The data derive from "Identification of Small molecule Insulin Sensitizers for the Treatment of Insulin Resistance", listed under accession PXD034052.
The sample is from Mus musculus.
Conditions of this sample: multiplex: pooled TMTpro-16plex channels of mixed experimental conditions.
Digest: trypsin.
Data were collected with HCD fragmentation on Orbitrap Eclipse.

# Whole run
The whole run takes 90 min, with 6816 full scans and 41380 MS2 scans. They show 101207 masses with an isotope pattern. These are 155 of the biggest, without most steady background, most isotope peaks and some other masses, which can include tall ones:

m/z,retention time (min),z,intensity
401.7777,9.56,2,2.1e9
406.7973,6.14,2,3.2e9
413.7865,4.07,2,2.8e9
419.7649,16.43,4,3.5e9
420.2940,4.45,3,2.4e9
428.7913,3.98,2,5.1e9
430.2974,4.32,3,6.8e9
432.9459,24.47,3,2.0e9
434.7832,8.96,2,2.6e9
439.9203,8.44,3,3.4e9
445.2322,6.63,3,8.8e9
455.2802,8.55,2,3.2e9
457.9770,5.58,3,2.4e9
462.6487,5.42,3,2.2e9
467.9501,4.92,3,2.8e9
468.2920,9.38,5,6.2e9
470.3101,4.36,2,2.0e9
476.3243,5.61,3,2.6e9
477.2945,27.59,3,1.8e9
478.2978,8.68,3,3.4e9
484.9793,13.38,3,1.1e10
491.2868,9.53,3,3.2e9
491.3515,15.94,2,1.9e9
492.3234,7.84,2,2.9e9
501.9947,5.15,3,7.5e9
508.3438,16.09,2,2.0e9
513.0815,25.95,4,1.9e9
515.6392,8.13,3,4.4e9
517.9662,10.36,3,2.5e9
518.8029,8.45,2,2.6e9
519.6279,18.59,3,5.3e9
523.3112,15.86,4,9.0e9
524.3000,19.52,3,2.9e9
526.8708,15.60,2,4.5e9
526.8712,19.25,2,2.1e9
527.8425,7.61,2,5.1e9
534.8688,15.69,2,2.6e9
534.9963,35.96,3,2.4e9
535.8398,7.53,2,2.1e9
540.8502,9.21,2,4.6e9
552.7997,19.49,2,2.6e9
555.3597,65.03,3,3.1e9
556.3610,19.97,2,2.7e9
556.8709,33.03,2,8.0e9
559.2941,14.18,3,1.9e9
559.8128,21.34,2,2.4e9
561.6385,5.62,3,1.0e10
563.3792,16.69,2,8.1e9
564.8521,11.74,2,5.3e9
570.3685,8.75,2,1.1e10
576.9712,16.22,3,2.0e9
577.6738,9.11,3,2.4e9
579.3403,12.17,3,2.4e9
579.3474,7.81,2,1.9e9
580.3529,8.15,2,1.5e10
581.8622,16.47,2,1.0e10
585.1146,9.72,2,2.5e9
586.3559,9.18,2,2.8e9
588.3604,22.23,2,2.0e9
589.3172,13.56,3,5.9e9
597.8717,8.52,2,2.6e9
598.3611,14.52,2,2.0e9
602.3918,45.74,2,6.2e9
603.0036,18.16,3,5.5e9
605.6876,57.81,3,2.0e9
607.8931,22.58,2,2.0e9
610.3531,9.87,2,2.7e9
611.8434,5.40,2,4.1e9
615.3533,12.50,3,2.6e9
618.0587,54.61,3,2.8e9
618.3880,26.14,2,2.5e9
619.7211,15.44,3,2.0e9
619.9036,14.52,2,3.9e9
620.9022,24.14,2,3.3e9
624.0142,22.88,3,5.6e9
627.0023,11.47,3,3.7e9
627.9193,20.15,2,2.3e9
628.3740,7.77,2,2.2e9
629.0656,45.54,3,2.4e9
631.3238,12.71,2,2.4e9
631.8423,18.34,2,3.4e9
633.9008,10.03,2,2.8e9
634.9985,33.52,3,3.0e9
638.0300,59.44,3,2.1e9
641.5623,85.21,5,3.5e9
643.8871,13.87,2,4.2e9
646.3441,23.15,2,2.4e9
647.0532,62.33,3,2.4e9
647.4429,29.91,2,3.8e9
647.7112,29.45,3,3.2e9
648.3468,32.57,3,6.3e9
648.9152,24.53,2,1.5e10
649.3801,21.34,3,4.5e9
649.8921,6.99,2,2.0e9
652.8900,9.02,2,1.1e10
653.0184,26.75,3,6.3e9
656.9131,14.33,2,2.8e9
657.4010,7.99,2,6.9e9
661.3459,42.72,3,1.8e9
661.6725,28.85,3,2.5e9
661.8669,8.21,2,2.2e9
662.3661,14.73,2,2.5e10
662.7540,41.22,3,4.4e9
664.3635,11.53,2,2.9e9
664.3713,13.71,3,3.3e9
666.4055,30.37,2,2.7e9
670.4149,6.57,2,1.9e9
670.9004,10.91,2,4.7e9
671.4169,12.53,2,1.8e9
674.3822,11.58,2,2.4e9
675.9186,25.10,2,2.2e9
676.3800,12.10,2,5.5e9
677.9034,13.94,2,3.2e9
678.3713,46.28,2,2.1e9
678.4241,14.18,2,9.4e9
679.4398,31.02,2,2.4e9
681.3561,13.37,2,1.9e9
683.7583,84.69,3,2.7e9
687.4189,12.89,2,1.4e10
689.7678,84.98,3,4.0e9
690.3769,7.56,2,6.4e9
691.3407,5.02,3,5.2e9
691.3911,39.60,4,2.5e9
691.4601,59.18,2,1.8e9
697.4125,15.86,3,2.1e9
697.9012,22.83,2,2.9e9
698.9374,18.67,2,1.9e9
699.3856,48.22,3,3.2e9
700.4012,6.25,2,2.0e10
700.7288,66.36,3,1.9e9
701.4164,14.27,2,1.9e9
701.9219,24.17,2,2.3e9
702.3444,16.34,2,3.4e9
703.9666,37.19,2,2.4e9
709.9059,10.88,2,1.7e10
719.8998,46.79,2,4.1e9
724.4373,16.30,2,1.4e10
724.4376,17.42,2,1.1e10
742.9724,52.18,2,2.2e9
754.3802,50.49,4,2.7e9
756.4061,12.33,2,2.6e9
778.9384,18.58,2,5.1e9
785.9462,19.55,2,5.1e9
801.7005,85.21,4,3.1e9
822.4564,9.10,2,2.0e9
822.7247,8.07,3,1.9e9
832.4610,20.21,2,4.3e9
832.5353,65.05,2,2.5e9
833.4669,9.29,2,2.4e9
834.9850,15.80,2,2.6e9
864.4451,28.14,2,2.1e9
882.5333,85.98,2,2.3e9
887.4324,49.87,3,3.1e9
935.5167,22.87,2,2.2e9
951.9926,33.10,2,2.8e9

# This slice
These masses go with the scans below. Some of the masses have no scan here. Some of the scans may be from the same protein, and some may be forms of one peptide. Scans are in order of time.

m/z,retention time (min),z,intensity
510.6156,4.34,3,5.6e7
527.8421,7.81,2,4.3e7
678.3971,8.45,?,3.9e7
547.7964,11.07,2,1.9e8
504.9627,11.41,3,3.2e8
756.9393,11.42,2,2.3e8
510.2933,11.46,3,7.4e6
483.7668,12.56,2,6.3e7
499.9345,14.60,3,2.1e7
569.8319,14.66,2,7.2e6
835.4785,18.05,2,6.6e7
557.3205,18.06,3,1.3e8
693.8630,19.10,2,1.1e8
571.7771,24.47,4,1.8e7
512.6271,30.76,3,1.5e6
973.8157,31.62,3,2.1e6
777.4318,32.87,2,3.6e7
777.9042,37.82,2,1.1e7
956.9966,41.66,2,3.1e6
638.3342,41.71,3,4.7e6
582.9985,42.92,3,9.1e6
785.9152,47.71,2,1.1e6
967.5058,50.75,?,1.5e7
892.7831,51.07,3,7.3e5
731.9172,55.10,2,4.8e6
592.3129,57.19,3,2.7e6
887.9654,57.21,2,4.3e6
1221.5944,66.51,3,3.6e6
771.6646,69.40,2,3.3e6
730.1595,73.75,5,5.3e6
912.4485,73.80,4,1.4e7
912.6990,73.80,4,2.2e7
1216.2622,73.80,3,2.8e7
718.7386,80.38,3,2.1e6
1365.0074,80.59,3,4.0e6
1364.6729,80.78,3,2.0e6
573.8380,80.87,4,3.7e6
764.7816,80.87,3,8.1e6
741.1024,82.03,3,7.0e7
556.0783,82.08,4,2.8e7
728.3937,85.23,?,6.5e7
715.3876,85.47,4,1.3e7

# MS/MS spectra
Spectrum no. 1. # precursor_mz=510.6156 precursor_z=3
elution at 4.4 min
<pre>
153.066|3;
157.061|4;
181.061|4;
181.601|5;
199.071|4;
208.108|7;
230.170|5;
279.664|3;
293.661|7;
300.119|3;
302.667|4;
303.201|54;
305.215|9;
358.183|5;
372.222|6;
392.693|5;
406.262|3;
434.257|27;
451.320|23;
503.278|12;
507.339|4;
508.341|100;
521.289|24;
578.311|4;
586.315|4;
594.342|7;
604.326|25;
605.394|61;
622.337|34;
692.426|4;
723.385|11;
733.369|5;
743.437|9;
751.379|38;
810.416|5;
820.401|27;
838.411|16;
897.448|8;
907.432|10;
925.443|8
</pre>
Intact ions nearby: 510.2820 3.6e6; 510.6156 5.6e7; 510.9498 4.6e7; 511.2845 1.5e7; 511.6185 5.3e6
Call: (tmtpro)-ESTESSPGK(tmtpro)
P(correct): 99%
Protein: ADP-sugar pyrophosphatase (Nudt5, Q9JKX6)
Annotation:
ion	m/z
y1	451.320
y2	508.341
y3	605.394
y3(2+)	303.201
y4	692.426
b1	434.257
b2	521.289
b3	622.337
b4	751.379
b5	838.411
b6	925.443
b2-H2O	503.278
b3-H2O	604.326
b4-H2O	733.369
b5-H2O	820.401
b6-H2O	907.432
a1	406.262
a3	594.342
a4	723.385
a5	810.416
a6	897.448
intact tag	305.215

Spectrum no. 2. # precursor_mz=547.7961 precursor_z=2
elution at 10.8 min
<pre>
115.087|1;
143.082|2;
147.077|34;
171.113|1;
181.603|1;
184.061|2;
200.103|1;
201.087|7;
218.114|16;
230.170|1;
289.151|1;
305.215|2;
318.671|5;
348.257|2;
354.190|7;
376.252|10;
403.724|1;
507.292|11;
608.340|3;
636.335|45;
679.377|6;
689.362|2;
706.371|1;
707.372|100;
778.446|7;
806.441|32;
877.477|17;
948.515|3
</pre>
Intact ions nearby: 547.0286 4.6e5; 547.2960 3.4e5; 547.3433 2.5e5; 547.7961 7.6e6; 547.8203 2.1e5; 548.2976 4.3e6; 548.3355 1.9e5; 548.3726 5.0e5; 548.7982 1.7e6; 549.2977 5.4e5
Call: (tmtpro)-AMEAVAAQ
P(correct): 99%
Protein: Phosphoglycerate mutase 1 (Pgam1, Q9DBJ1) (or a close relative)
Annotation:
ion	m/z
y1	147.077
y2	218.114
y3	289.151
b1	376.252
b2	507.292
b3	636.335
b4	707.372
b5	806.441
b6	877.477
b7	948.515
y2-H2O	200.103
y2-NH3	201.087
b4-H2O	689.362
a1	348.257
a3	608.340
a4	679.377
a5	778.446
internal AA-CO	115.087
internal AA	143.082
internal AV	171.113
intact tag	305.215

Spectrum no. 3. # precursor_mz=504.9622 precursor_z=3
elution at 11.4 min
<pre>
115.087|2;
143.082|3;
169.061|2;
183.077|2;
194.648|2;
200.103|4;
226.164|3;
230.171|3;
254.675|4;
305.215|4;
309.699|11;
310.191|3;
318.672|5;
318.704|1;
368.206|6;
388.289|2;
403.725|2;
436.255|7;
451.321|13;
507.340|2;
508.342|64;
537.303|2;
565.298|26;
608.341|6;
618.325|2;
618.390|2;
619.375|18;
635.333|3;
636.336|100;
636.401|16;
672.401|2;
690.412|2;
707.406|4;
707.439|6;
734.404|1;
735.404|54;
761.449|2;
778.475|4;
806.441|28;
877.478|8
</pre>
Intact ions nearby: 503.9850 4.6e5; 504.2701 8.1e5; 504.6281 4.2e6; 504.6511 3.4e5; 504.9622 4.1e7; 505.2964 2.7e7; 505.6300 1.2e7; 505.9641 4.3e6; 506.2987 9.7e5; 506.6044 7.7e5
Call: (tmtpro)-MEAVAAQGK(tmtpro)
P(correct): 99%
Protein: Phosphoglycerate mutase 1 (Pgam1, Q9DBJ1) (or a close relative)
Annotation:
ion	m/z
y1	451.321
y1(2+)	226.164
y2	508.342
y2(2+)	254.675
y3	636.401
y3(2+)	318.704
y4	707.439
y5	778.475
b1	436.255
b2	565.298
b3	636.336
b4	735.404
b5	806.441
b6	877.478
y3-H2O	618.390
y3-NH3	619.375
y3-NH3(2+)	310.191
y4-NH3	690.412
y5-NH3	761.449
b3-H2O	618.325
a2	537.303
a3	608.341
a4	707.406
internal AA-CO	115.087
internal AA	143.082
internal AQ	200.103
intact tag	305.215

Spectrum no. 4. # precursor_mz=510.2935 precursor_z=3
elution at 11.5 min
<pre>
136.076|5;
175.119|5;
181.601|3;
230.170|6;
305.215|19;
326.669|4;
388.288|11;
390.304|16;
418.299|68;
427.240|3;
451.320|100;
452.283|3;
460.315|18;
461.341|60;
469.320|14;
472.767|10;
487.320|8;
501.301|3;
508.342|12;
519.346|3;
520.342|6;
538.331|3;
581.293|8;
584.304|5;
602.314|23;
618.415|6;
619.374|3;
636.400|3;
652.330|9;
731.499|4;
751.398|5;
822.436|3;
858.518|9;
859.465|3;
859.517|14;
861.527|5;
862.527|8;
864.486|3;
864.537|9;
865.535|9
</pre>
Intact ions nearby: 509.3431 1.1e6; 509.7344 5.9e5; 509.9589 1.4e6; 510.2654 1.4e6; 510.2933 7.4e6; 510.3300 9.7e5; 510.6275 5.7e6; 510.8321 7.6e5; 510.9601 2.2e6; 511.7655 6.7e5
Compared with scan 3, this peptide measures about 15.99 Da heavier. Shared peaks include that scan's y1, y2 and y3. Moved by the same mass: scan 3's b2 to 581.293, b3 to 652.330, b4 to 751.398, b5 to 822.436.
Call: (tmtpro)-M(ox)EAVAAQGK(tmtpro)
P(correct): 99%
Protein: Phosphoglycerate mutase 1 (Pgam1, Q9DBJ1) (or a close relative)
Annotation:
ion	m/z
y1	451.320
y2	508.342
y3	636.400
b2	581.293
b3	652.330
b4	751.398
b5	822.436
y3-NH3	619.374
intact tag	305.215

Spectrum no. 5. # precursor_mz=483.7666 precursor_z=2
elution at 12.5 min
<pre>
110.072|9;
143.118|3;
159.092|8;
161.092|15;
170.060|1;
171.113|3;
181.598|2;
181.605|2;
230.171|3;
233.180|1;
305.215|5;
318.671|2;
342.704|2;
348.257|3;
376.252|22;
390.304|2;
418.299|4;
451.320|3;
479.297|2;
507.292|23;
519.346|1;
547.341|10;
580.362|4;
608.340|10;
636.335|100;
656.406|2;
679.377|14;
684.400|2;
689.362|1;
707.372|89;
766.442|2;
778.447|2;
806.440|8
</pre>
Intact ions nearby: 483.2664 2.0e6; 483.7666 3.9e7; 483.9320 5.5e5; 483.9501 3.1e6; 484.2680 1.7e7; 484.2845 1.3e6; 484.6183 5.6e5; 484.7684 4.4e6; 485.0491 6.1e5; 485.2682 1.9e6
Against scan 2, the neutral mass is about 128.06 Da lighter. Shared peaks include scan 2's b1, b2, b3, b4 and b5. Shifted by that mass: scan 2's y3 to 161.092 (y2 here).
Call: (tmtpro)-AMEAVAA
P(correct): 95%
Protein: Phosphoglycerate mutase 1 (Pgam1, Q9DBJ1) (or a close relative)
Annotation:
ion	m/z
y2	161.092
b1	376.252
b2	507.292
b3	636.335
b4	707.372
b5	806.440
b4-H2O	689.362
a1	348.257
a2	479.297
a3	608.340
a4	679.377
a5	778.447
internal AV-CO	143.118
internal AV	171.113
intact tag	305.215

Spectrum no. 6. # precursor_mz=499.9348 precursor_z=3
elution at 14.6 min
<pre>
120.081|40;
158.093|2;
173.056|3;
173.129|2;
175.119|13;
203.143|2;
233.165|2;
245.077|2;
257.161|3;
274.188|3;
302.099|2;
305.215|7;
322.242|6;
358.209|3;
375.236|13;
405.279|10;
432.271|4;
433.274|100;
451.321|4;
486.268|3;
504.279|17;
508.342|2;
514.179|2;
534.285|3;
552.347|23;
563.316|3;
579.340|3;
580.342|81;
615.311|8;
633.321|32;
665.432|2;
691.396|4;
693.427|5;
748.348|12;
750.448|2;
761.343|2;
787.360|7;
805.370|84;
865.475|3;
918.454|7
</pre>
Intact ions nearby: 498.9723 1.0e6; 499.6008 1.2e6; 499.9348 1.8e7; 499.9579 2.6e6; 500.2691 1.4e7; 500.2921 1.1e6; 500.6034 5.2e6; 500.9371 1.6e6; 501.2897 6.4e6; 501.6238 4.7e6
Call: (tmtpro)-QFLGDEETVR
P(correct): 99%
Protein: Phosphoglycerate mutase 1 (Pgam1, Q9DBJ1)
Annotation:
ion	m/z
y1	175.119
y2	274.188
y3	375.236
y4	504.279
y5	633.321
y6	748.348
y7	805.370
y8	918.454
b1	433.274
b2	580.342
b3	693.427
b4	750.448
b5	865.475
y1-NH3	158.093
y2-NH3	257.161
y3-NH3	358.209
y4-H2O	486.268
y5-H2O	615.311
y7-H2O	787.360
b2-NH3	563.316
a1	405.279
a2	552.347
a3	665.432
internal GD	173.056
internal DE	245.077
internal GDE	302.099
immonium F	120.081
intact tag	305.215

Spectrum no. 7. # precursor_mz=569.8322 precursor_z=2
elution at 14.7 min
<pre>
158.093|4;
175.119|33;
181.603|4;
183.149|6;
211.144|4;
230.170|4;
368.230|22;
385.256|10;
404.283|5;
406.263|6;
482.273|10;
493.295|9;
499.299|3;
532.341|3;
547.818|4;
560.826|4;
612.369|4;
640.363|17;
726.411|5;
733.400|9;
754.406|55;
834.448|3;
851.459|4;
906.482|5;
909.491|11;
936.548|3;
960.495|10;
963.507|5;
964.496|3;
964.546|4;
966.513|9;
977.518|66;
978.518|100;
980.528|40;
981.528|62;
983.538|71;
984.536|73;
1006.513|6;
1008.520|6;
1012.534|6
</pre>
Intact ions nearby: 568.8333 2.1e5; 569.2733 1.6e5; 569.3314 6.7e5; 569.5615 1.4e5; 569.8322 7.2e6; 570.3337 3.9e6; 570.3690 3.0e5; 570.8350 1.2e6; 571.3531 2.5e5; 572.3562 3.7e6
Call: (tmtpro)-TSFNPLR
P(correct): 99%
Protein: Lipase maturation factor 1 (Lmf1, Q3U3R4)
Annotation:
ion	m/z
y1	175.119
y3	385.256
y4	499.299
y6	733.400
b1	406.263
b2	493.295
b3	640.363
b4	754.406
b5	851.459
b6	964.546
y1-NH3	158.093
y3-NH3	368.230
y4-NH3	482.273
a3	612.369
a4	726.411
a6	936.548
parent-H2O(2+)	560.826

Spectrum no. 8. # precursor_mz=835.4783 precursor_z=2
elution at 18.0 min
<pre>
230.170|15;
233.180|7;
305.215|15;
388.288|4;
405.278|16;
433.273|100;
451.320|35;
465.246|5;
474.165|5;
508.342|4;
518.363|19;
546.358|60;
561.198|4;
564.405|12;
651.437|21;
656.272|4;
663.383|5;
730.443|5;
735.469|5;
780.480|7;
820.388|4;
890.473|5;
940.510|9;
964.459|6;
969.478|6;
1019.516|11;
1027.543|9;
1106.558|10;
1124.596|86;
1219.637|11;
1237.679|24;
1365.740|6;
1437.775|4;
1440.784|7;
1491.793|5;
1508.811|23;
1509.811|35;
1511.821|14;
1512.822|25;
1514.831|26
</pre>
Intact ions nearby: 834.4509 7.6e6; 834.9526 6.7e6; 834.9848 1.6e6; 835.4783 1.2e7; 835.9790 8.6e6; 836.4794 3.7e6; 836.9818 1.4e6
Call: (tmtpro)-QLPSC(cam)ESLK(tmtpro)
P(correct): 99%
Protein: Phosphoglycerate mutase 1 (Pgam1, Q9DBJ1)
Annotation:
ion	m/z
y1	451.320
y2	564.405
y3	651.437
y4	780.480
y5	940.510
y6	1027.543
y7	1124.596
y8	1237.679
b1	433.273
b2	546.358
b4	730.443
b5	890.473
b6	1019.516
b7	1106.558
b8	1219.637
a1	405.278
a2	518.363
internal PSC(cam)E	474.165
internal PSC(cam)ES	561.198
intact tag	305.215

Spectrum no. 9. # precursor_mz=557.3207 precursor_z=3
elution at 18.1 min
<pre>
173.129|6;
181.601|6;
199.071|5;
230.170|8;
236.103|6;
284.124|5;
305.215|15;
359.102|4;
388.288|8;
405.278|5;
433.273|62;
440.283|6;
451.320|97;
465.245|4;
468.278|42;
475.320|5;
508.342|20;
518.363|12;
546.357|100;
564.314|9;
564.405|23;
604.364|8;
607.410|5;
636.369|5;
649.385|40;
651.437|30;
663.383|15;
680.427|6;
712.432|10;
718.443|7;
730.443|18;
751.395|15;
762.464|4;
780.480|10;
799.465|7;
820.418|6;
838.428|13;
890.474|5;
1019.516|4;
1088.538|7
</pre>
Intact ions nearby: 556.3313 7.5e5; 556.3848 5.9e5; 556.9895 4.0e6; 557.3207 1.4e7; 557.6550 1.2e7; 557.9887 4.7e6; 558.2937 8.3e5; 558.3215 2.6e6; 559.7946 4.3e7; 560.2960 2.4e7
Same neutral mass as scan 8, at another charge and at about the same time. Shared peaks include scan 8's b2, b4, b5, b6, y1, y2, y3 and y4.
Call: (tmtpro)-QLPSC(cam)ESLK(tmtpro)
P(correct): 99%
Protein: Phosphoglycerate mutase 1 (Pgam1, Q9DBJ1)
Annotation:
ion	m/z
y1	451.320
y2	564.405
y3	651.437
y4	780.480
b1	433.273
b2	546.357
b4	730.443
b5	890.474
b6	1019.516
y4-H2O	762.464
b4-H2O	712.432
b7-H2O	1088.538
a1	405.278
a2	518.363
intact tag	305.215

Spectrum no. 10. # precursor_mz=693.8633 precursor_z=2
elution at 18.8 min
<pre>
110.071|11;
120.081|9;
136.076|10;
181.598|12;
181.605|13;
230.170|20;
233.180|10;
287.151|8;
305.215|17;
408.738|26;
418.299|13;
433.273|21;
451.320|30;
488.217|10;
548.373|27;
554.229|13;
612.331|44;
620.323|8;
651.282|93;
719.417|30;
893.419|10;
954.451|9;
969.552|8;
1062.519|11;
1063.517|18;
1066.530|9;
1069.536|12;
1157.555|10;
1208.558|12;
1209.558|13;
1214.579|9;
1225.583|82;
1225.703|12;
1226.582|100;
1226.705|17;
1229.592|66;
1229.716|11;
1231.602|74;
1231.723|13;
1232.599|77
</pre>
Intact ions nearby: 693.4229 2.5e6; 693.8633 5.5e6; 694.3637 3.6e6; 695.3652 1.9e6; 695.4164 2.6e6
Call: (tmtpro)-QFRPPMGSY
P(correct): 30%
Protein: ADP-sugar pyrophosphatase (Nudt5, Q9JKX6), if the peptide is right
Annotation:
ion	m/z
y5	554.229
y6	651.282
y8	954.451
b1	433.273
b3-NH3	719.417
b4-NH3(2+)	408.738
immonium F	120.081
immonium Y	136.076
intact tag	305.215

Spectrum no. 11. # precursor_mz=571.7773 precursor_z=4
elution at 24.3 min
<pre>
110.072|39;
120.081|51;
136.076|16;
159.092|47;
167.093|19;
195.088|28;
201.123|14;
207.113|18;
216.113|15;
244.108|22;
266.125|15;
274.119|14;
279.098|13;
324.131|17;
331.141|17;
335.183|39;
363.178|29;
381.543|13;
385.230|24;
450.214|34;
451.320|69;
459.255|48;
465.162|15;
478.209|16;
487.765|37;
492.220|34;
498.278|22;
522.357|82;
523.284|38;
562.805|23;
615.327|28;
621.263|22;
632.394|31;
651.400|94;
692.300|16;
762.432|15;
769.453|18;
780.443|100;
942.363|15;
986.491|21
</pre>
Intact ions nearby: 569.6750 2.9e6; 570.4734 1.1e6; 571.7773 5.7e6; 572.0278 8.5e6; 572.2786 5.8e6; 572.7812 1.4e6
Call: FSGWYDADLSPAGHEEAK(tmtpro)
P(correct): 99%
Protein: Phosphoglycerate mutase 1 (Pgam1, Q9DBJ1)
Annotation:
ion	m/z
y1	451.320
y2	522.357
y3	651.400
y4	780.443
y5(2+)	459.255
y6(2+)	487.765
y7(2+)	523.284
y8(3+)	381.543
y9(2+)	615.327
b4	478.209
b8	942.363
y4-H2O	762.432
y8-H2O(2+)	562.805
b3-H2O	274.119
a2	207.113
a4	450.214
internal GH-CO	167.093
internal GH	195.088
internal LS	201.123
internal GW-CO	216.113
internal GW	244.108
internal AGH	266.125
internal YD	279.098
internal GHE	324.131
internal SGW	331.141
internal PAGH	363.178
internal YDAD	465.162
internal PAGHE	492.220
internal PAGHEE	621.263
immonium H	110.072
immonium F	120.081
immonium Y	136.076
immonium W	159.092

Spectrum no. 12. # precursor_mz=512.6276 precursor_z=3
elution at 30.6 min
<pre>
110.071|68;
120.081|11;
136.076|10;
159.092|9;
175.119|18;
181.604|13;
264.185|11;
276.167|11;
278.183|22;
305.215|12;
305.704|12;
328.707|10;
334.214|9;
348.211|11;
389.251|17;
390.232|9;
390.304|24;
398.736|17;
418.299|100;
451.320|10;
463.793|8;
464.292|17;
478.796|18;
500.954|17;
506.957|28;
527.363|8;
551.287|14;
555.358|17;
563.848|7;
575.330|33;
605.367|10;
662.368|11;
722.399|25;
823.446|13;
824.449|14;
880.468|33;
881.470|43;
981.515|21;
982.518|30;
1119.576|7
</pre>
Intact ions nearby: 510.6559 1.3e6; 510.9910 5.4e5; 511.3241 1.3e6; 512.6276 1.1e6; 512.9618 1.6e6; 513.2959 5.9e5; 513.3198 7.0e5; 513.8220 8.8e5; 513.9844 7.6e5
Call: (tmtpro)-LHTGTFWLTR
P(correct): 99%
Protein: Lipase maturation factor 1 (Lmf1, Q3U3R4)
Annotation:
ion	m/z
y1	175.119
y2	276.167
y3	389.251
y4	575.330
y5	722.399
y6	823.446
y7	880.468
y8	981.515
b1	418.299
b2	555.358
b2(2+)	278.183
b3(2+)	328.707
b4-H2O(2+)	348.211
b5-H2O(2+)	398.736
a1	390.304
a2	527.363
immonium H	110.071
immonium F	120.081
immonium W	159.092
intact tag	305.215
y6 M+1	824.449

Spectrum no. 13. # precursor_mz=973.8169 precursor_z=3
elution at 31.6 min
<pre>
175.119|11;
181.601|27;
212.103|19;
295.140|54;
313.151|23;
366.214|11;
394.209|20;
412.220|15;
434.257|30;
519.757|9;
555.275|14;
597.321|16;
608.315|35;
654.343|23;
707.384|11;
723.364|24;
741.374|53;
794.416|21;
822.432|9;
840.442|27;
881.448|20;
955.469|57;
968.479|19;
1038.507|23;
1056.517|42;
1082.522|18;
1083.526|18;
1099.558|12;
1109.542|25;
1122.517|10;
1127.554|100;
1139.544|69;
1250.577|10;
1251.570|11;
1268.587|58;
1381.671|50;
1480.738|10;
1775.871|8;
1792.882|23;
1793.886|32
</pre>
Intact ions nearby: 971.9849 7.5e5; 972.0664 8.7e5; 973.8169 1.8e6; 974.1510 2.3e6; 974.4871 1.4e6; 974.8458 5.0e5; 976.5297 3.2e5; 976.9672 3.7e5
Call: (tmtpro)-EYGSVDTAPGGTVLEGNSSSVGTQFR
P(correct): 99%
Protein: Mediator of RNA polymerase II transcription subunit 13 (Med13, Q5SWW4)
Annotation:
ion	m/z
y1	175.119
y5	608.315
y6	707.384
y7	794.416
y8	881.448
y9	968.479
y10	1082.522
y11	1139.544
y12	1268.587
y13	1381.671
y14	1480.738
y18	1792.882
b1	434.257
b2	597.321
b3	654.343
b4	741.374
b5	840.442
b6	955.469
b7	1056.517
b8	1127.554
y11-NH3	1122.517
y12-H2O	1250.577
y12-NH3	1251.570
y18-NH3	1775.871
b4-H2O	723.364
b5-H2O	822.432
b7-H2O	1038.507
b8-H2O	1109.542
a8	1099.558
internal PGG	212.103
internal PGGT	313.151
internal PGGTV	412.220
y10 M+1	1083.526
y18 M+1	1793.886

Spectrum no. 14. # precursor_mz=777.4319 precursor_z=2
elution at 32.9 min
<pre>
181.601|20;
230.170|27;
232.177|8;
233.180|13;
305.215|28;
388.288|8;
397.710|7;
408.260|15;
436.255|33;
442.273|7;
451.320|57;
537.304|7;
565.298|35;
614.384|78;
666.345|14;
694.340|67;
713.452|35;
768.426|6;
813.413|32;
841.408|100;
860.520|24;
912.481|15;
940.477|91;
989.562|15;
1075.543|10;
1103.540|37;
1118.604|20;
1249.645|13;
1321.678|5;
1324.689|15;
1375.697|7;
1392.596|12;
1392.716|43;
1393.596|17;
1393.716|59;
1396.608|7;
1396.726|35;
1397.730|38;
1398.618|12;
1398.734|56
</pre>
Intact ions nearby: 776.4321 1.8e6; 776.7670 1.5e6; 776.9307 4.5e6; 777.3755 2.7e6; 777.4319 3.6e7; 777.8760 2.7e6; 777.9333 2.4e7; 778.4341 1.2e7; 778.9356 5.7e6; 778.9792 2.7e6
Call: (tmtpro)-MEEFVYK(tmtpro)
P(correct): 99%
Protein: Adiponectin receptor protein 1 (Adipor1, Q91VH1)
Annotation:
ion	m/z
y1	451.320
y2	614.384
y3	713.452
y4	860.520
y5	989.562
y6	1118.604
b1	436.255
b2	565.298
b3	694.340
b4	841.408
b5	940.477
b6	1103.540
a1	408.260
a2	537.304
a3	666.345
a4	813.413
a5	912.481
a6	1075.543
parent-H2O(2+)	768.426
intact tag	305.215

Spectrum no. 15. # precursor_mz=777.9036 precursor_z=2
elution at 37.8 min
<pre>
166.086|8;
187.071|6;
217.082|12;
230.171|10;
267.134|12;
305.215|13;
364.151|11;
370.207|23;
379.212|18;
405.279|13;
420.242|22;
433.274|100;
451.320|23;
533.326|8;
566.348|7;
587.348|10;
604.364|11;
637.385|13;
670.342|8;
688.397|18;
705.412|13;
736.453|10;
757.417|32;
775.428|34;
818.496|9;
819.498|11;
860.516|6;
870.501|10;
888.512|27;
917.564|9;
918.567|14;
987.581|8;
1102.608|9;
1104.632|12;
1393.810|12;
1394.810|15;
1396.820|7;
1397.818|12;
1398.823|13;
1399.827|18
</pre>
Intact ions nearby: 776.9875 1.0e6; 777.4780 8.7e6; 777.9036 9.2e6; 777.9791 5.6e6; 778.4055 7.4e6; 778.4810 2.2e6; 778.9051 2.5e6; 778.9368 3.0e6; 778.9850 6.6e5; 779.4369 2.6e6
Call: (tmtpro)-QPGTSLVDADTF
P(correct): 99%
Protein: Emerin (Emd, O08579)
Annotation:
ion	m/z
y1	166.086
y2	267.134
b1	433.274
b3	587.348
b4	688.397
b5	775.428
b6	888.512
b7	987.581
b8	1102.608
y3-H2O	364.151
b5-H2O	757.417
b6-H2O	870.501
a1	405.279
a6	860.516
internal DA	187.071
internal DT	217.082
intact tag	305.215

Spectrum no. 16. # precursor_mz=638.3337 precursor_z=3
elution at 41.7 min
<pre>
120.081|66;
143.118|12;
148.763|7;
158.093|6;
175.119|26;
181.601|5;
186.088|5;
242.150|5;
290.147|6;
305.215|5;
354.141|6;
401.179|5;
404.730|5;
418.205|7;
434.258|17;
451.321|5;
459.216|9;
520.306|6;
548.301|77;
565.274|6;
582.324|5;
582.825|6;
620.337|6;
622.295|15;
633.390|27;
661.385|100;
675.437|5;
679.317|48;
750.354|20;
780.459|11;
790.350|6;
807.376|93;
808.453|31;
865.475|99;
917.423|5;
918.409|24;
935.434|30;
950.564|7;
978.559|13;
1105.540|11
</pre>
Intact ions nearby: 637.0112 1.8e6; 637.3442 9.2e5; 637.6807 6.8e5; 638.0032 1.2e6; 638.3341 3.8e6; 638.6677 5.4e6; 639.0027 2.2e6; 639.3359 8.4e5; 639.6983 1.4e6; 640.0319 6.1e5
Call: (tmtpro)-ENLFGLQGAGGFQDR
P(correct): 99%
Protein: Thioredoxin domain-containing protein 15 (Txndc15, Q6P6J9)
Annotation:
ion	m/z
y1	175.119
y2	290.147
y3	418.205
y4	565.274
y5	622.295
y6	679.317
y7	750.354
y8	807.376
y9	935.434
y11	1105.540
b1	434.258
b2	548.301
b3	661.385
b4	808.453
b5	865.475
b6	978.559
y1-NH3	158.093
y3-NH3	401.179
y8-NH3	790.350
y9-H2O	917.423
y9-NH3	918.409
y9-H2O(2+)	459.216
a2	520.306
a3	633.390
a4	780.459
a6	950.564
internal QG	186.088
internal LQ	242.150
immonium F	120.081
intact tag	305.215

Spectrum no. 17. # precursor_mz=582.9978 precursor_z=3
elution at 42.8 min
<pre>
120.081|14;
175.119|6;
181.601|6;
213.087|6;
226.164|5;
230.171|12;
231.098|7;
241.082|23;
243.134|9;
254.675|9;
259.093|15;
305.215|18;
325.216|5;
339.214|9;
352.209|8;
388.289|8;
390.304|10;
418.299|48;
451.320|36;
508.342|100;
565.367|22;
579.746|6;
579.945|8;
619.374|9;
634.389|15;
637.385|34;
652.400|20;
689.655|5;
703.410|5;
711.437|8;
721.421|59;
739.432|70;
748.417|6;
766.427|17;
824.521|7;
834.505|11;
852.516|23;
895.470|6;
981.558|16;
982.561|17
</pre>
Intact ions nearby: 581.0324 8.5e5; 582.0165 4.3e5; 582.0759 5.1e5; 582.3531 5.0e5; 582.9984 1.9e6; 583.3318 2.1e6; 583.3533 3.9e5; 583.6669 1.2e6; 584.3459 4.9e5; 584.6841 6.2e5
Call: (tmtpro)-IFSSLEEEGK(tmtpro)
P(correct): 99%
Protein: Emerin (Emd, O08579)
Annotation:
ion	m/z
y1	451.320
y1(2+)	226.164
y2	508.342
y2(2+)	254.675
y3	637.385
y4	766.427
y5	895.470
b1	418.299
b2	565.367
b3	652.400
b4	739.432
b5	852.516
b6	981.558
y3-H2O	619.374
y4-H2O	748.417
b3-H2O	634.389
b4-H2O	721.421
b5-H2O	834.505
a1	390.304
a4	711.437
a5	824.521
internal EE-CO	231.098
internal EE-H2O	241.082
internal LE	243.134
internal EE	259.093
immonium F	120.081
intact tag	305.215
b6 M+1	982.561

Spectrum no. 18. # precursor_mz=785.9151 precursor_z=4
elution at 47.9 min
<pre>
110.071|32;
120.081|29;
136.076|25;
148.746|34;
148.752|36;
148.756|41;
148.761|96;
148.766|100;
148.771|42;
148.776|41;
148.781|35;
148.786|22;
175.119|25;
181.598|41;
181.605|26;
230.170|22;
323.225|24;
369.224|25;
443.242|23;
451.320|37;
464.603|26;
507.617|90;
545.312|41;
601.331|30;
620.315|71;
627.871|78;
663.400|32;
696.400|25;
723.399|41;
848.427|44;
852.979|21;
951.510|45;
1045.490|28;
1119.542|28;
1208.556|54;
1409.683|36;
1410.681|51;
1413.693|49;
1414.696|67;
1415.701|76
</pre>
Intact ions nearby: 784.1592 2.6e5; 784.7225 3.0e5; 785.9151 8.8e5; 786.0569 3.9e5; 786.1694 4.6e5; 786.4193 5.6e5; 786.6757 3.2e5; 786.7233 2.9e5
Call: no reliable match

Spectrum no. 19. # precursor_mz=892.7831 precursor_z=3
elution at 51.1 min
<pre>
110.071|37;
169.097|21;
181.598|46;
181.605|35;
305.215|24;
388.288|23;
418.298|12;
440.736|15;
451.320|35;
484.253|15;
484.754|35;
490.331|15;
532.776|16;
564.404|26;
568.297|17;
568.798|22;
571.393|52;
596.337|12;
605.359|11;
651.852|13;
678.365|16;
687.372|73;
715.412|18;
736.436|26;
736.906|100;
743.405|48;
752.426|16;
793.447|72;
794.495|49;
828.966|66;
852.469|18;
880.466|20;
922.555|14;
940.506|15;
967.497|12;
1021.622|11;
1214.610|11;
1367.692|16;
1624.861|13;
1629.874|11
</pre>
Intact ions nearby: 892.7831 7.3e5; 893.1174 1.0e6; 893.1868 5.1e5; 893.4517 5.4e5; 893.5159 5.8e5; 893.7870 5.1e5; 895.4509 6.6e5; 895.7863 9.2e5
Call: (tmtpro)-FGSFHSPALEDADFDGK(tmtpro)PM
P(correct): 90%
Protein: EH domain-containing protein 2 (Ehd2, Q8BH64)
Annotation:
ion	m/z
y4	736.436
b3	596.337
b4	743.405
b5	880.466
b5(2+)	440.736
b6	967.497
b6(2+)	484.253
b7(2+)	532.776
b8(2+)	568.297
a4	715.412
a5	852.469
immonium H	110.071
intact tag	305.215
b8(2+) M+1	568.798

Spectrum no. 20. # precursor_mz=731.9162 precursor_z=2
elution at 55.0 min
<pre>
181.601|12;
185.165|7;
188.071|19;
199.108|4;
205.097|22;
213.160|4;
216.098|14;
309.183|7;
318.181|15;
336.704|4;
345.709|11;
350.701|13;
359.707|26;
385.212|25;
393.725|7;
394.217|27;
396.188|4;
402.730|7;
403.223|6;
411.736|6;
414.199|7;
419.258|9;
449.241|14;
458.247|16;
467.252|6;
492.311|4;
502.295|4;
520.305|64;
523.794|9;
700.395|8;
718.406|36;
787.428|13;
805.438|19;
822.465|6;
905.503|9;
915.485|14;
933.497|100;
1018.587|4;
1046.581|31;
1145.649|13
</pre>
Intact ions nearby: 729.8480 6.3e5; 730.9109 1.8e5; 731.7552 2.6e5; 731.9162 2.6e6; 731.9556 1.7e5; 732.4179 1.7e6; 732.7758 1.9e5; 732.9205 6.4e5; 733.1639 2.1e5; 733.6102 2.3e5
Call: (tmtpro)-NTPTSQIVLW
P(correct): 99%
Protein: Lipase maturation factor 1 (Lmf1, Q3U3R4)
Annotation:
ion	m/z
y1	205.097
y2	318.181
b1	419.258
b2	520.305
b4	718.406
b5	805.438
b6	933.497
b7	1046.581
b8	1145.649
b2-H2O	502.295
b4-H2O	700.395
b5-H2O	787.428
b6-H2O	915.485
a2	492.311
a6	905.503
a7	1018.587
internal IV-CO	185.165
internal TP	199.108
internal IV	213.160
internal SQ	216.098
internal PTSQ	414.199

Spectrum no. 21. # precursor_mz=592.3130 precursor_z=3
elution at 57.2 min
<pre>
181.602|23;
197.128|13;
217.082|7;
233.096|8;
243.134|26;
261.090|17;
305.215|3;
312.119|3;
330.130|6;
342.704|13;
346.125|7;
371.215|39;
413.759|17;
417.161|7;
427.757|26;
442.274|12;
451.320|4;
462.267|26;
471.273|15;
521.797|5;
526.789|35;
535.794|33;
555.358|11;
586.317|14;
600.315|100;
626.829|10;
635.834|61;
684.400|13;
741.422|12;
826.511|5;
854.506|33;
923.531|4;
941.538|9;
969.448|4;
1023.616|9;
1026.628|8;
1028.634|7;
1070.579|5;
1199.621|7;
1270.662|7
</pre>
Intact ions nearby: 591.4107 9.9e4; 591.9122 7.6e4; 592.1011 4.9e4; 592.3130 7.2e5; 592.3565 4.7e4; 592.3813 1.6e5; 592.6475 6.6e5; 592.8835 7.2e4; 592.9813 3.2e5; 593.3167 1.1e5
Call: (tmtpro)-HLEGLSEEAIMEL
P(correct): 99%
Protein: Phosphoglycerate mutase 1 (Pgam1, Q9DBJ1)
Annotation:
ion	m/z
b1	442.274
b2	555.358
b3	684.400
b3(2+)	342.704
b4	741.422
b4(2+)	371.215
b5	854.506
b5(2+)	427.757
b6	941.538
b6(2+)	471.273
b7	1070.579
b7(2+)	535.794
b8	1199.621
b8(2+)	600.315
b9	1270.662
b9(2+)	635.834
y2-H2O	243.134
b6-H2O	923.531
b6-H2O(2+)	462.267
b7-H2O(2+)	526.789
b9-H2O(2+)	626.829
a5	826.511
internal SE	217.082
internal ME-CO	233.096
internal ME	261.090
internal EEA-H2O	312.119
internal EEA	330.130
internal SEE	346.125
internal SEEA	417.161
intact tag	305.215

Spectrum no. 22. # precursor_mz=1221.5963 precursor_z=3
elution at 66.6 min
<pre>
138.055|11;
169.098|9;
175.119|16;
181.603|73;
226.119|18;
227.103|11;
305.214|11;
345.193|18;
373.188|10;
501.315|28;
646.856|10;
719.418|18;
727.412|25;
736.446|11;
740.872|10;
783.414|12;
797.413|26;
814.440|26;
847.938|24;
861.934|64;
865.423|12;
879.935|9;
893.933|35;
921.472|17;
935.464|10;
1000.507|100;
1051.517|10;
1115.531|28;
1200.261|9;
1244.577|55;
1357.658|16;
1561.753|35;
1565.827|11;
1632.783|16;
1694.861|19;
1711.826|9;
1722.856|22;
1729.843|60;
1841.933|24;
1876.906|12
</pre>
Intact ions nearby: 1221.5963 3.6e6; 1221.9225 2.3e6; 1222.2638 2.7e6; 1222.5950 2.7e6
Call: (tmtpro)-QFRPPM(ox)GSYC(cam)LEFPAGFIEDGESPEAAALR
P(correct): 90%
Protein: ADP-sugar pyrophosphatase (Nudt5, Q9JKX6)
Annotation:
ion	m/z
y1	175.119
y5	501.315
y7	727.412
y8	814.440
y10	1000.507
y11	1115.531
y12	1244.577
y13	1357.658
y15	1561.753
y16	1632.783
y17	1729.843
y17(2+)	865.423
y18	1876.906
b3	736.446
b12(2+)	893.933
b15(2+)	1051.517
y8-NH3	797.413
y17-H2O	1711.826
b3-NH3	719.418
b12-CH4SO	1722.856
parent-CH4SO(3+)	1200.261
internal PA	169.098
internal PAG	226.119
internal PE	227.103
internal FPAG	373.188
intact tag	305.214

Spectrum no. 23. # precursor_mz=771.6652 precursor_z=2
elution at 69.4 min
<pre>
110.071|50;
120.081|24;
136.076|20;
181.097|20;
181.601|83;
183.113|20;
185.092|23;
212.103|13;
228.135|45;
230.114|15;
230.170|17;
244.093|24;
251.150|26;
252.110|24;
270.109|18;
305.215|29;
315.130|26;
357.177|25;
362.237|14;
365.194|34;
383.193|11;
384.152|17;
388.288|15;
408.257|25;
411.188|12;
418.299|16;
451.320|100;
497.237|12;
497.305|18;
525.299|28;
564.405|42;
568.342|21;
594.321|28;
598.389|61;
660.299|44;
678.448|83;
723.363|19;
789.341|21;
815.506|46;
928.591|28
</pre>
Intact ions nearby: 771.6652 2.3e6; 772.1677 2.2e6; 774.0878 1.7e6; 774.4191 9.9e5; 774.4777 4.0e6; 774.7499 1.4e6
Call: none found

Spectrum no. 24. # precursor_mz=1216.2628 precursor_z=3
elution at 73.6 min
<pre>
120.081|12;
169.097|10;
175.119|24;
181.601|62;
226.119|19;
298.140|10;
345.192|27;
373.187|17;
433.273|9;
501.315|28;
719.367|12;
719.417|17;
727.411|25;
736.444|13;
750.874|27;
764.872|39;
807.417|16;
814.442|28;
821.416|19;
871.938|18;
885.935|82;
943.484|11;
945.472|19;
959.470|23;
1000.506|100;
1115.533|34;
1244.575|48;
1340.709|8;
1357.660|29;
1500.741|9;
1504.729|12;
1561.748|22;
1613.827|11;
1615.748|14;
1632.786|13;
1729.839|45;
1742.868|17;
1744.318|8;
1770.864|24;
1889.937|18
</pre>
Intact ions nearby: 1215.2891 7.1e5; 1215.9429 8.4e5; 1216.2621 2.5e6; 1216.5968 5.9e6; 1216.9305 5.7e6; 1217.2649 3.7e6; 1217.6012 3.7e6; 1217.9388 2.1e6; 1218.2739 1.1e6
Against scan 22, this peptide measures about 16.00 Da lighter. The peaks in common include scan 22's y8, y10, y11, y12, y13, y15, y16 and y17. Shifted by that mass, divided by the ion's charge: scan 22's b12(2+) to 885.935.
Call: (tmtpro)-QFRPPMGSYC(cam)LEFPAGFIEDGESPEAAALR
P(correct): 99%
Protein: ADP-sugar pyrophosphatase (Nudt5, Q9JKX6)
Annotation:
ion	m/z
y1	175.119
y5	501.315
y7	727.411
y8	814.442
y9	943.484
y10	1000.506
y11	1115.533
y12	1244.575
y13	1357.660
y14	1504.729
y15	1561.748
y16	1632.786
y17	1729.839
b1	433.273
b3	736.444
b10(2+)	764.872
b11(2+)	821.416
b12	1770.864
b12(2+)	885.935
b13(2+)	959.470
y16-NH3	1615.748
b3-NH3	719.417
a12	1742.868
internal PA	169.097
internal PAG	226.119
internal PEA	298.140
internal FPAG	373.187
immonium F	120.081

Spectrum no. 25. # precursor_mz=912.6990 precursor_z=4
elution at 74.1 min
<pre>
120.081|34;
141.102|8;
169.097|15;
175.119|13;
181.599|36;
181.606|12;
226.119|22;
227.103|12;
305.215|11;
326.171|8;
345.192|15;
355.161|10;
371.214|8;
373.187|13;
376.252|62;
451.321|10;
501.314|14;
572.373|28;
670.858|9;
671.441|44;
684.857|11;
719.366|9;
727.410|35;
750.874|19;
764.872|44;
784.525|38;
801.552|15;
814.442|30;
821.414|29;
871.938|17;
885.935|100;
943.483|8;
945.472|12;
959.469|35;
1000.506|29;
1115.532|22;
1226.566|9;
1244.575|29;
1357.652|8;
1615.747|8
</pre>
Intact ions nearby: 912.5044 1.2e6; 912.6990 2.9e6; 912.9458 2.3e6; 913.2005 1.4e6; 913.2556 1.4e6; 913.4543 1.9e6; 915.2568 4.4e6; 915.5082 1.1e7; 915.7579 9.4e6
Call: (tmtpro)-QFRPPMGSYC(cam)LEFPAGFIEDGESPEAAALR selected as M+1
P(correct): 90%
Protein: ADP-sugar pyrophosphatase (Nudt5, Q9JKX6)
Annotation:
ion	m/z
y1	175.119
y5	501.314
y7	727.410
y8	814.442
y9	943.483
y10	1000.506
y11	1115.532
y12	1244.575
y13	1357.652
b9(2+)	684.857
b10(2+)	764.872
b11(2+)	821.414
b12(2+)	885.935
b13(2+)	959.469
y12-H2O	1226.566
y16-NH3	1615.747
internal PA-CO	141.102
internal PA	169.097
internal PAG	226.119
internal PE	227.103
internal FPAG	373.187
immonium F	120.081
intact tag	305.215

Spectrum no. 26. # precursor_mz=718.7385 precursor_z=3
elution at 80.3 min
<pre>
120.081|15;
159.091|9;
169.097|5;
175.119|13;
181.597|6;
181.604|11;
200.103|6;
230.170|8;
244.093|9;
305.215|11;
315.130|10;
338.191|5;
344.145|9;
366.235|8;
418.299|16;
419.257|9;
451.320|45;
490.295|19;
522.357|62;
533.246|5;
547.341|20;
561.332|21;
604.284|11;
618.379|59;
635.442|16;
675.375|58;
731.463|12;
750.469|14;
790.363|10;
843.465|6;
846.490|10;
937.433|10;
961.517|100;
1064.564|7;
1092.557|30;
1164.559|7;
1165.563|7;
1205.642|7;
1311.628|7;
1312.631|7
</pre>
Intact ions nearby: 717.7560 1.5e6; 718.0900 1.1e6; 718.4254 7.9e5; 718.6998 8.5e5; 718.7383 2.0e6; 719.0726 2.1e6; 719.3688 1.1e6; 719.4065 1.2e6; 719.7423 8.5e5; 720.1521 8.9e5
Call: (tmtpro)-LEALDDMLAQDIAK(tmtpro)
P(correct): 99%
Protein: EH domain-containing protein 2 (Ehd2, Q8BH64)
Annotation:
ion	m/z
y1	451.320
y2	522.357
y3	635.442
y4	750.469
b1	418.299
b2	547.341
b3	618.379
b4	731.463
b5	846.490
b6	961.517
b7	1092.557
b8	1205.642
a7	1064.564
internal AQ	200.103
internal QD	244.093
internal AQD	315.130
internal LDD	344.145
intact tag	305.215

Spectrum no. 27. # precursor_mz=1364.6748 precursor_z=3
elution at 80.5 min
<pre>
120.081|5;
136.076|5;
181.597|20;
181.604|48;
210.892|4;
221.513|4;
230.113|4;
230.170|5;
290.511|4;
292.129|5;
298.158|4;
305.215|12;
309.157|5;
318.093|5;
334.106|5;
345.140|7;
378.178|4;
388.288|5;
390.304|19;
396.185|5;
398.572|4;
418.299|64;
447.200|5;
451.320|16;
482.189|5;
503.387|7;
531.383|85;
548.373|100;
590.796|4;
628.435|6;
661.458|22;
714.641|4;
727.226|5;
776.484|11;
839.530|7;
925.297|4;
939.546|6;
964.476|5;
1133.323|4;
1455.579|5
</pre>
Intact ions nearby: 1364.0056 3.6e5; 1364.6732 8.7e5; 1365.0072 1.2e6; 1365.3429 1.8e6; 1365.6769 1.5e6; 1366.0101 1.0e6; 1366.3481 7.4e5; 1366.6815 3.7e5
Call: (tmtpro)-LLPPNSSSSSFSYQFSDLDSAAVDSDMYDLPK(tmtpro)
P(correct): 90%
Protein: Emerin (Emd, O08579)
Annotation:
ion	m/z
y1	451.320
y2	548.373
y3	661.458
y4	776.484
y5	939.546
b1	418.299
b2	531.383
b3	628.435
b5	839.530
a1	390.304
a2	503.387
internal SAA	230.113
internal YQ	292.129
internal PPN	309.157
internal DSD	318.093
internal SDM	334.106
internal DSAA	345.140
internal PPNS	396.185
immonium F	120.081
immonium Y	136.076
intact tag	305.215

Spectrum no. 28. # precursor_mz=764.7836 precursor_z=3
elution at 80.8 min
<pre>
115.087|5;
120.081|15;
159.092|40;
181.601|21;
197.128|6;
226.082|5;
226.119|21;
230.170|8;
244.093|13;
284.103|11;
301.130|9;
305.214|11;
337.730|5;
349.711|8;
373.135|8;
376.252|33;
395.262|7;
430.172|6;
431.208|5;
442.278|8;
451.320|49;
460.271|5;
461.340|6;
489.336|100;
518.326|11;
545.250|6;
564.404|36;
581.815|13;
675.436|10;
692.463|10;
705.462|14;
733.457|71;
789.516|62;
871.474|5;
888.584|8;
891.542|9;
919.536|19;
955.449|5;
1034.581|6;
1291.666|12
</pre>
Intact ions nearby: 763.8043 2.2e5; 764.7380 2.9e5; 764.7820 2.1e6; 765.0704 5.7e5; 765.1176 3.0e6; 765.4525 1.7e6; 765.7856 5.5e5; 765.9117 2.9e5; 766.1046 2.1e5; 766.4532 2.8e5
Call: (tmtpro)-ALPFWNEEIVPQIK(tmtpro)
P(correct): 99%
Protein: Phosphoglycerate mutase 1 (Pgam1, Q9DBJ1)
Annotation:
ion	m/z
y1	451.320
y2	564.404
y3	692.463
y4	789.516
y4(2+)	395.262
y5	888.584
b1	376.252
b2	489.336
b4	733.457
b5	919.536
b8	1291.666
y3-NH3	675.436
a2	461.340
a4	705.462
a5	891.542
internal VP	197.128
internal NE-H2O	226.082
internal PQ	226.119
internal NE	244.093
internal WN	301.130
internal NEE	373.135
internal WNE	430.172
internal PFW	431.208
internal PFWN	545.250
immonium F	120.081
immonium W	159.092
intact tag	305.214

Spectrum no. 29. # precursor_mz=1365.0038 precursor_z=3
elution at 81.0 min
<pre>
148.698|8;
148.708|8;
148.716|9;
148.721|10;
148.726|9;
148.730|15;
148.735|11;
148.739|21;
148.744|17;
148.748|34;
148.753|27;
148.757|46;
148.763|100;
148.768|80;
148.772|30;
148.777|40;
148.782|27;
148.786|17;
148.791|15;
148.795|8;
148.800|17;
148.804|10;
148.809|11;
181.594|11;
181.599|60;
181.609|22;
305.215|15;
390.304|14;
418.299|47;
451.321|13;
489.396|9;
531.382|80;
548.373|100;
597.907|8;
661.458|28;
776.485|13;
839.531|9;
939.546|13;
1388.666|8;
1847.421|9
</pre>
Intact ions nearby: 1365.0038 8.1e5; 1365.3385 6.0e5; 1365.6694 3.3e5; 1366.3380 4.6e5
Call: (tmtpro)-LLPPNSSSSSFSYQFSDLDSAAVDSDMYDLPK(tmtpro) selected as M+1
P(correct): 90%
Protein: Emerin (Emd, O08579)
Annotation:
ion	m/z
y1	451.321
y2	548.373
y3	661.458
y4	776.485
y5	939.546
b1	418.299
b2	531.382
b5	839.531
a1	390.304
intact tag	305.215

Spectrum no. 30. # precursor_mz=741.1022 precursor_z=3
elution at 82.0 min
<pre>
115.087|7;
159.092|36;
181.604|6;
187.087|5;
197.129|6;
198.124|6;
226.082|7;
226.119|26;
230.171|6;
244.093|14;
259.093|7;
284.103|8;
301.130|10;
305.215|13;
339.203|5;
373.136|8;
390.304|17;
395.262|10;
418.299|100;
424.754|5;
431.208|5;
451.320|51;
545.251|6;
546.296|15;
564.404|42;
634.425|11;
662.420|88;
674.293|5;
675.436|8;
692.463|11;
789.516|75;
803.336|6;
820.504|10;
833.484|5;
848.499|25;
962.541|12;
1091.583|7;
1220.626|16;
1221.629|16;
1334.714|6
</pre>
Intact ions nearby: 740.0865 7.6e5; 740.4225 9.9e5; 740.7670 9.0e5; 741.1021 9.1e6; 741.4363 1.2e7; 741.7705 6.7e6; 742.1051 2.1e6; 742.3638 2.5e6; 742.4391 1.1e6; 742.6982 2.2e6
Against scan 28, this peptide measures about 71.04 Da lighter. Shared peaks include scan 28's y1, y2, y3, y4 and y4(2+). Moved by the same mass: that scan's b2 to 418.299 (b1 here), b4 to 662.420 (b3 here), b5 to 848.499 (b4 here), b8 to 1220.626 (b7 here).
Call: (tmtpro)-LPFWNEEIVPQIK(tmtpro)
P(correct): 99%
Protein: Phosphoglycerate mutase 1 (Pgam1, Q9DBJ1)
Annotation:
ion	m/z
y1	451.320
y2	564.404
y3	692.463
y4	789.516
y4(2+)	395.262
b1	418.299
b3	662.420
b4	848.499
b5	962.541
b6	1091.583
b7	1220.626
y3-NH3	675.436
a1	390.304
a3	634.425
a4	820.504
internal VP	197.129
internal PQ-CO	198.124
internal NE-H2O	226.082
internal PQ	226.119
internal NE	244.093
internal EE	259.093
internal WN	301.130
internal PQI	339.203
internal NEE	373.136
internal PFW	431.208
internal PFWN	545.251
internal PFWNE	674.293
internal PFWNEE	803.336
immonium W	159.092
intact tag	305.215
b7 M+1	1221.629

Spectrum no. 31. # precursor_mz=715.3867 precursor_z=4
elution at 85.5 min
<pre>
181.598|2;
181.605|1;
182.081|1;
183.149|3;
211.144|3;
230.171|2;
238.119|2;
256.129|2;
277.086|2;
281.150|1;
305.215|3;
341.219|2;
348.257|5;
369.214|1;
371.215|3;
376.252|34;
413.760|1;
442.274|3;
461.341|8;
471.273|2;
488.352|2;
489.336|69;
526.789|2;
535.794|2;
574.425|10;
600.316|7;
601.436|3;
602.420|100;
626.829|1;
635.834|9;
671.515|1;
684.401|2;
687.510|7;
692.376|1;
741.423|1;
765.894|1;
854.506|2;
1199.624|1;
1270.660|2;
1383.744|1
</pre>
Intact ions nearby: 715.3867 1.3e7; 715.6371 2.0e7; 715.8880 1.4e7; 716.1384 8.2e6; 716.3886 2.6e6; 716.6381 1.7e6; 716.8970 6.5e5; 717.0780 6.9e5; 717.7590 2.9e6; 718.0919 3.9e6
Relative to scan 21, the neutral mass is about 1083.60 Da heavier. Recurring here: that scan's b4(2+), b5, b6(2+), b7(2+), b8, b8(2+), b9 and b9(2+).
Call: (tmtpro)-HLEGLSEEAIM(ox)ELNLPTGIPIVY
P(correct): 90%
Protein: Phosphoglycerate mutase 1 (Pgam1, Q9DBJ1)
Annotation:
ion	m/z
y1	182.081
y2	281.150
b1	442.274
b3	684.401
b4	741.423
b4(2+)	371.215
b5	854.506
b6(2+)	471.273
b7(2+)	535.794
b8	1199.624
b8(2+)	600.316
b9	1270.660
b9(2+)	635.834
b10	1383.744
b10(2+)	692.376
b11(2+)	765.894
b7-H2O(2+)	526.789
b9-H2O(2+)	626.829
intact tag	305.215

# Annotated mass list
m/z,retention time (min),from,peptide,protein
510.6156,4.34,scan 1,(tmtpro)-ESTESSPGK(tmtpro),Nudt5
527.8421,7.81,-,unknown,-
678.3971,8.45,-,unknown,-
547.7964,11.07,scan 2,(tmtpro)-AMEAVAAQ,Pgam1 (or a close relative)
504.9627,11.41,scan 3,(tmtpro)-MEAVAAQGK(tmtpro),Pgam1 (or a close relative)
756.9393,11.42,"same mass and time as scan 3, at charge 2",(tmtpro)-MEAVAAQGK(tmtpro),Pgam1 (or a close relative)
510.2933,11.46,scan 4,(tmtpro)-M(ox)EAVAAQGK(tmtpro),Pgam1 (or a close relative)
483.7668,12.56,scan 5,(tmtpro)-AMEAVAA,Pgam1 (or a close relative)
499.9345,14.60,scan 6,(tmtpro)-QFLGDEETVR,Pgam1
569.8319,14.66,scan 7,(tmtpro)-TSFNPLR,Lmf1
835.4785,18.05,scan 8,(tmtpro)-QLPSC(cam)ESLK(tmtpro),Pgam1
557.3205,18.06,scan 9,(tmtpro)-QLPSC(cam)ESLK(tmtpro),Pgam1
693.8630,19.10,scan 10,(tmtpro)-QFRPPMGSY (only a guess),"Nudt5, if the peptide is right"
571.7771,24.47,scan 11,FSGWYDADLSPAGHEEAK(tmtpro),Pgam1
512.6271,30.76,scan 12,(tmtpro)-LHTGTFWLTR,Lmf1
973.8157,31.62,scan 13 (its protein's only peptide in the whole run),(tmtpro)-EYGSVDTAPGGTVLEGNSSSVGTQFR,Med13 (rests on one peptide)
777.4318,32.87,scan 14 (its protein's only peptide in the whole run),(tmtpro)-MEEFVYK(tmtpro),Adipor1 (rests on one peptide)
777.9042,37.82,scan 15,(tmtpro)-QPGTSLVDADTF,Emd
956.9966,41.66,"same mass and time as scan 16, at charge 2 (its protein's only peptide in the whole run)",(tmtpro)-ENLFGLQGAGGFQDR,Txndc15 (rests on one peptide)
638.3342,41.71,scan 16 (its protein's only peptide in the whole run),(tmtpro)-ENLFGLQGAGGFQDR,Txndc15 (rests on one peptide)
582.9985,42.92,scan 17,(tmtpro)-IFSSLEEEGK(tmtpro),Emd
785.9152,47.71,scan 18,unknown,-
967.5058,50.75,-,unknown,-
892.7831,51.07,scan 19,(tmtpro)-FGSFHSPALEDADFDGK(tmtpro)PM,Ehd2
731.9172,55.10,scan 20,(tmtpro)-NTPTSQIVLW,Lmf1
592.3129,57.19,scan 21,(tmtpro)-HLEGLSEEAIMEL,Pgam1
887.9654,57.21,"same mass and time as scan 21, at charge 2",(tmtpro)-HLEGLSEEAIMEL,Pgam1
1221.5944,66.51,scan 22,(tmtpro)-QFRPPM(ox)GSYC(cam)LEFPAGFIEDGESPEAAALR,Nudt5
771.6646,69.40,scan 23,unknown,-
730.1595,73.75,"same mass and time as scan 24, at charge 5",(tmtpro)-QFRPPMGSYC(cam)LEFPAGFIEDGESPEAAALR,Nudt5
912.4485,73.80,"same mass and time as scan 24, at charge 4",(tmtpro)-QFRPPMGSYC(cam)LEFPAGFIEDGESPEAAALR,Nudt5
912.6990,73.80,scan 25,(tmtpro)-QFRPPMGSYC(cam)LEFPAGFIEDGESPEAAALR selected as M+1,Nudt5
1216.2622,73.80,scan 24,(tmtpro)-QFRPPMGSYC(cam)LEFPAGFIEDGESPEAAALR,Nudt5
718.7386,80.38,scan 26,(tmtpro)-LEALDDMLAQDIAK(tmtpro),Ehd2
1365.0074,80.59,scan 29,(tmtpro)-LLPPNSSSSSFSYQFSDLDSAAVDSDMYDLPK(tmtpro) selected as M+1,Emd
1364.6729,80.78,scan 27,(tmtpro)-LLPPNSSSSSFSYQFSDLDSAAVDSDMYDLPK(tmtpro),Emd
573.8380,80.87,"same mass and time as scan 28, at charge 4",(tmtpro)-ALPFWNEEIVPQIK(tmtpro),Pgam1
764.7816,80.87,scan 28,(tmtpro)-ALPFWNEEIVPQIK(tmtpro),Pgam1
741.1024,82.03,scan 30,(tmtpro)-LPFWNEEIVPQIK(tmtpro),Pgam1
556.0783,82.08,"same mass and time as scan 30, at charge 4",(tmtpro)-LPFWNEEIVPQIK(tmtpro),Pgam1
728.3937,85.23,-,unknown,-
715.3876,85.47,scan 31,(tmtpro)-HLEGLSEEAIM(ox)ELNLPTGIPIVY,Pgam1

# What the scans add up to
- Scans 1, 22, 24 and 25: 2 peptides of ADP-sugar pyrophosphatase (Nudt5, Q9JKX6). These scans cover residues 5-13 and 81-110 of its 218 residues. Scan 10 may belong here too.
- Scans 2, 3, 4, 5, 6, 8, 9, 11, 21, 28, 30 and 31: 10 peptides of Phosphoglycerate mutase 1 (Pgam1, Q9DBJ1). These scans cover residues 22-39, 149-157, 163-176, 196-218, 231-240 and 242-251 of its 254 residues. 3 of the peptides could also come from a close relative.
- Scans 7, 12 and 20: 3 peptides of Lipase maturation factor 1 (Lmf1, Q3U3R4). These scans cover residues 44-53, 199-208 and 397-403 of its 574 residues.
- Scans 15, 17, 27 and 29: 3 peptides of Emerin (Emd, O08579). These scans cover residues 48-79, 120-131 and 139-148 of its 259 residues.
- Scans 19 and 26: 2 peptides of EH domain-containing protein 2 (Ehd2, Q8BH64). These scans cover residues 42-60 and 379-392 of its 543 residues.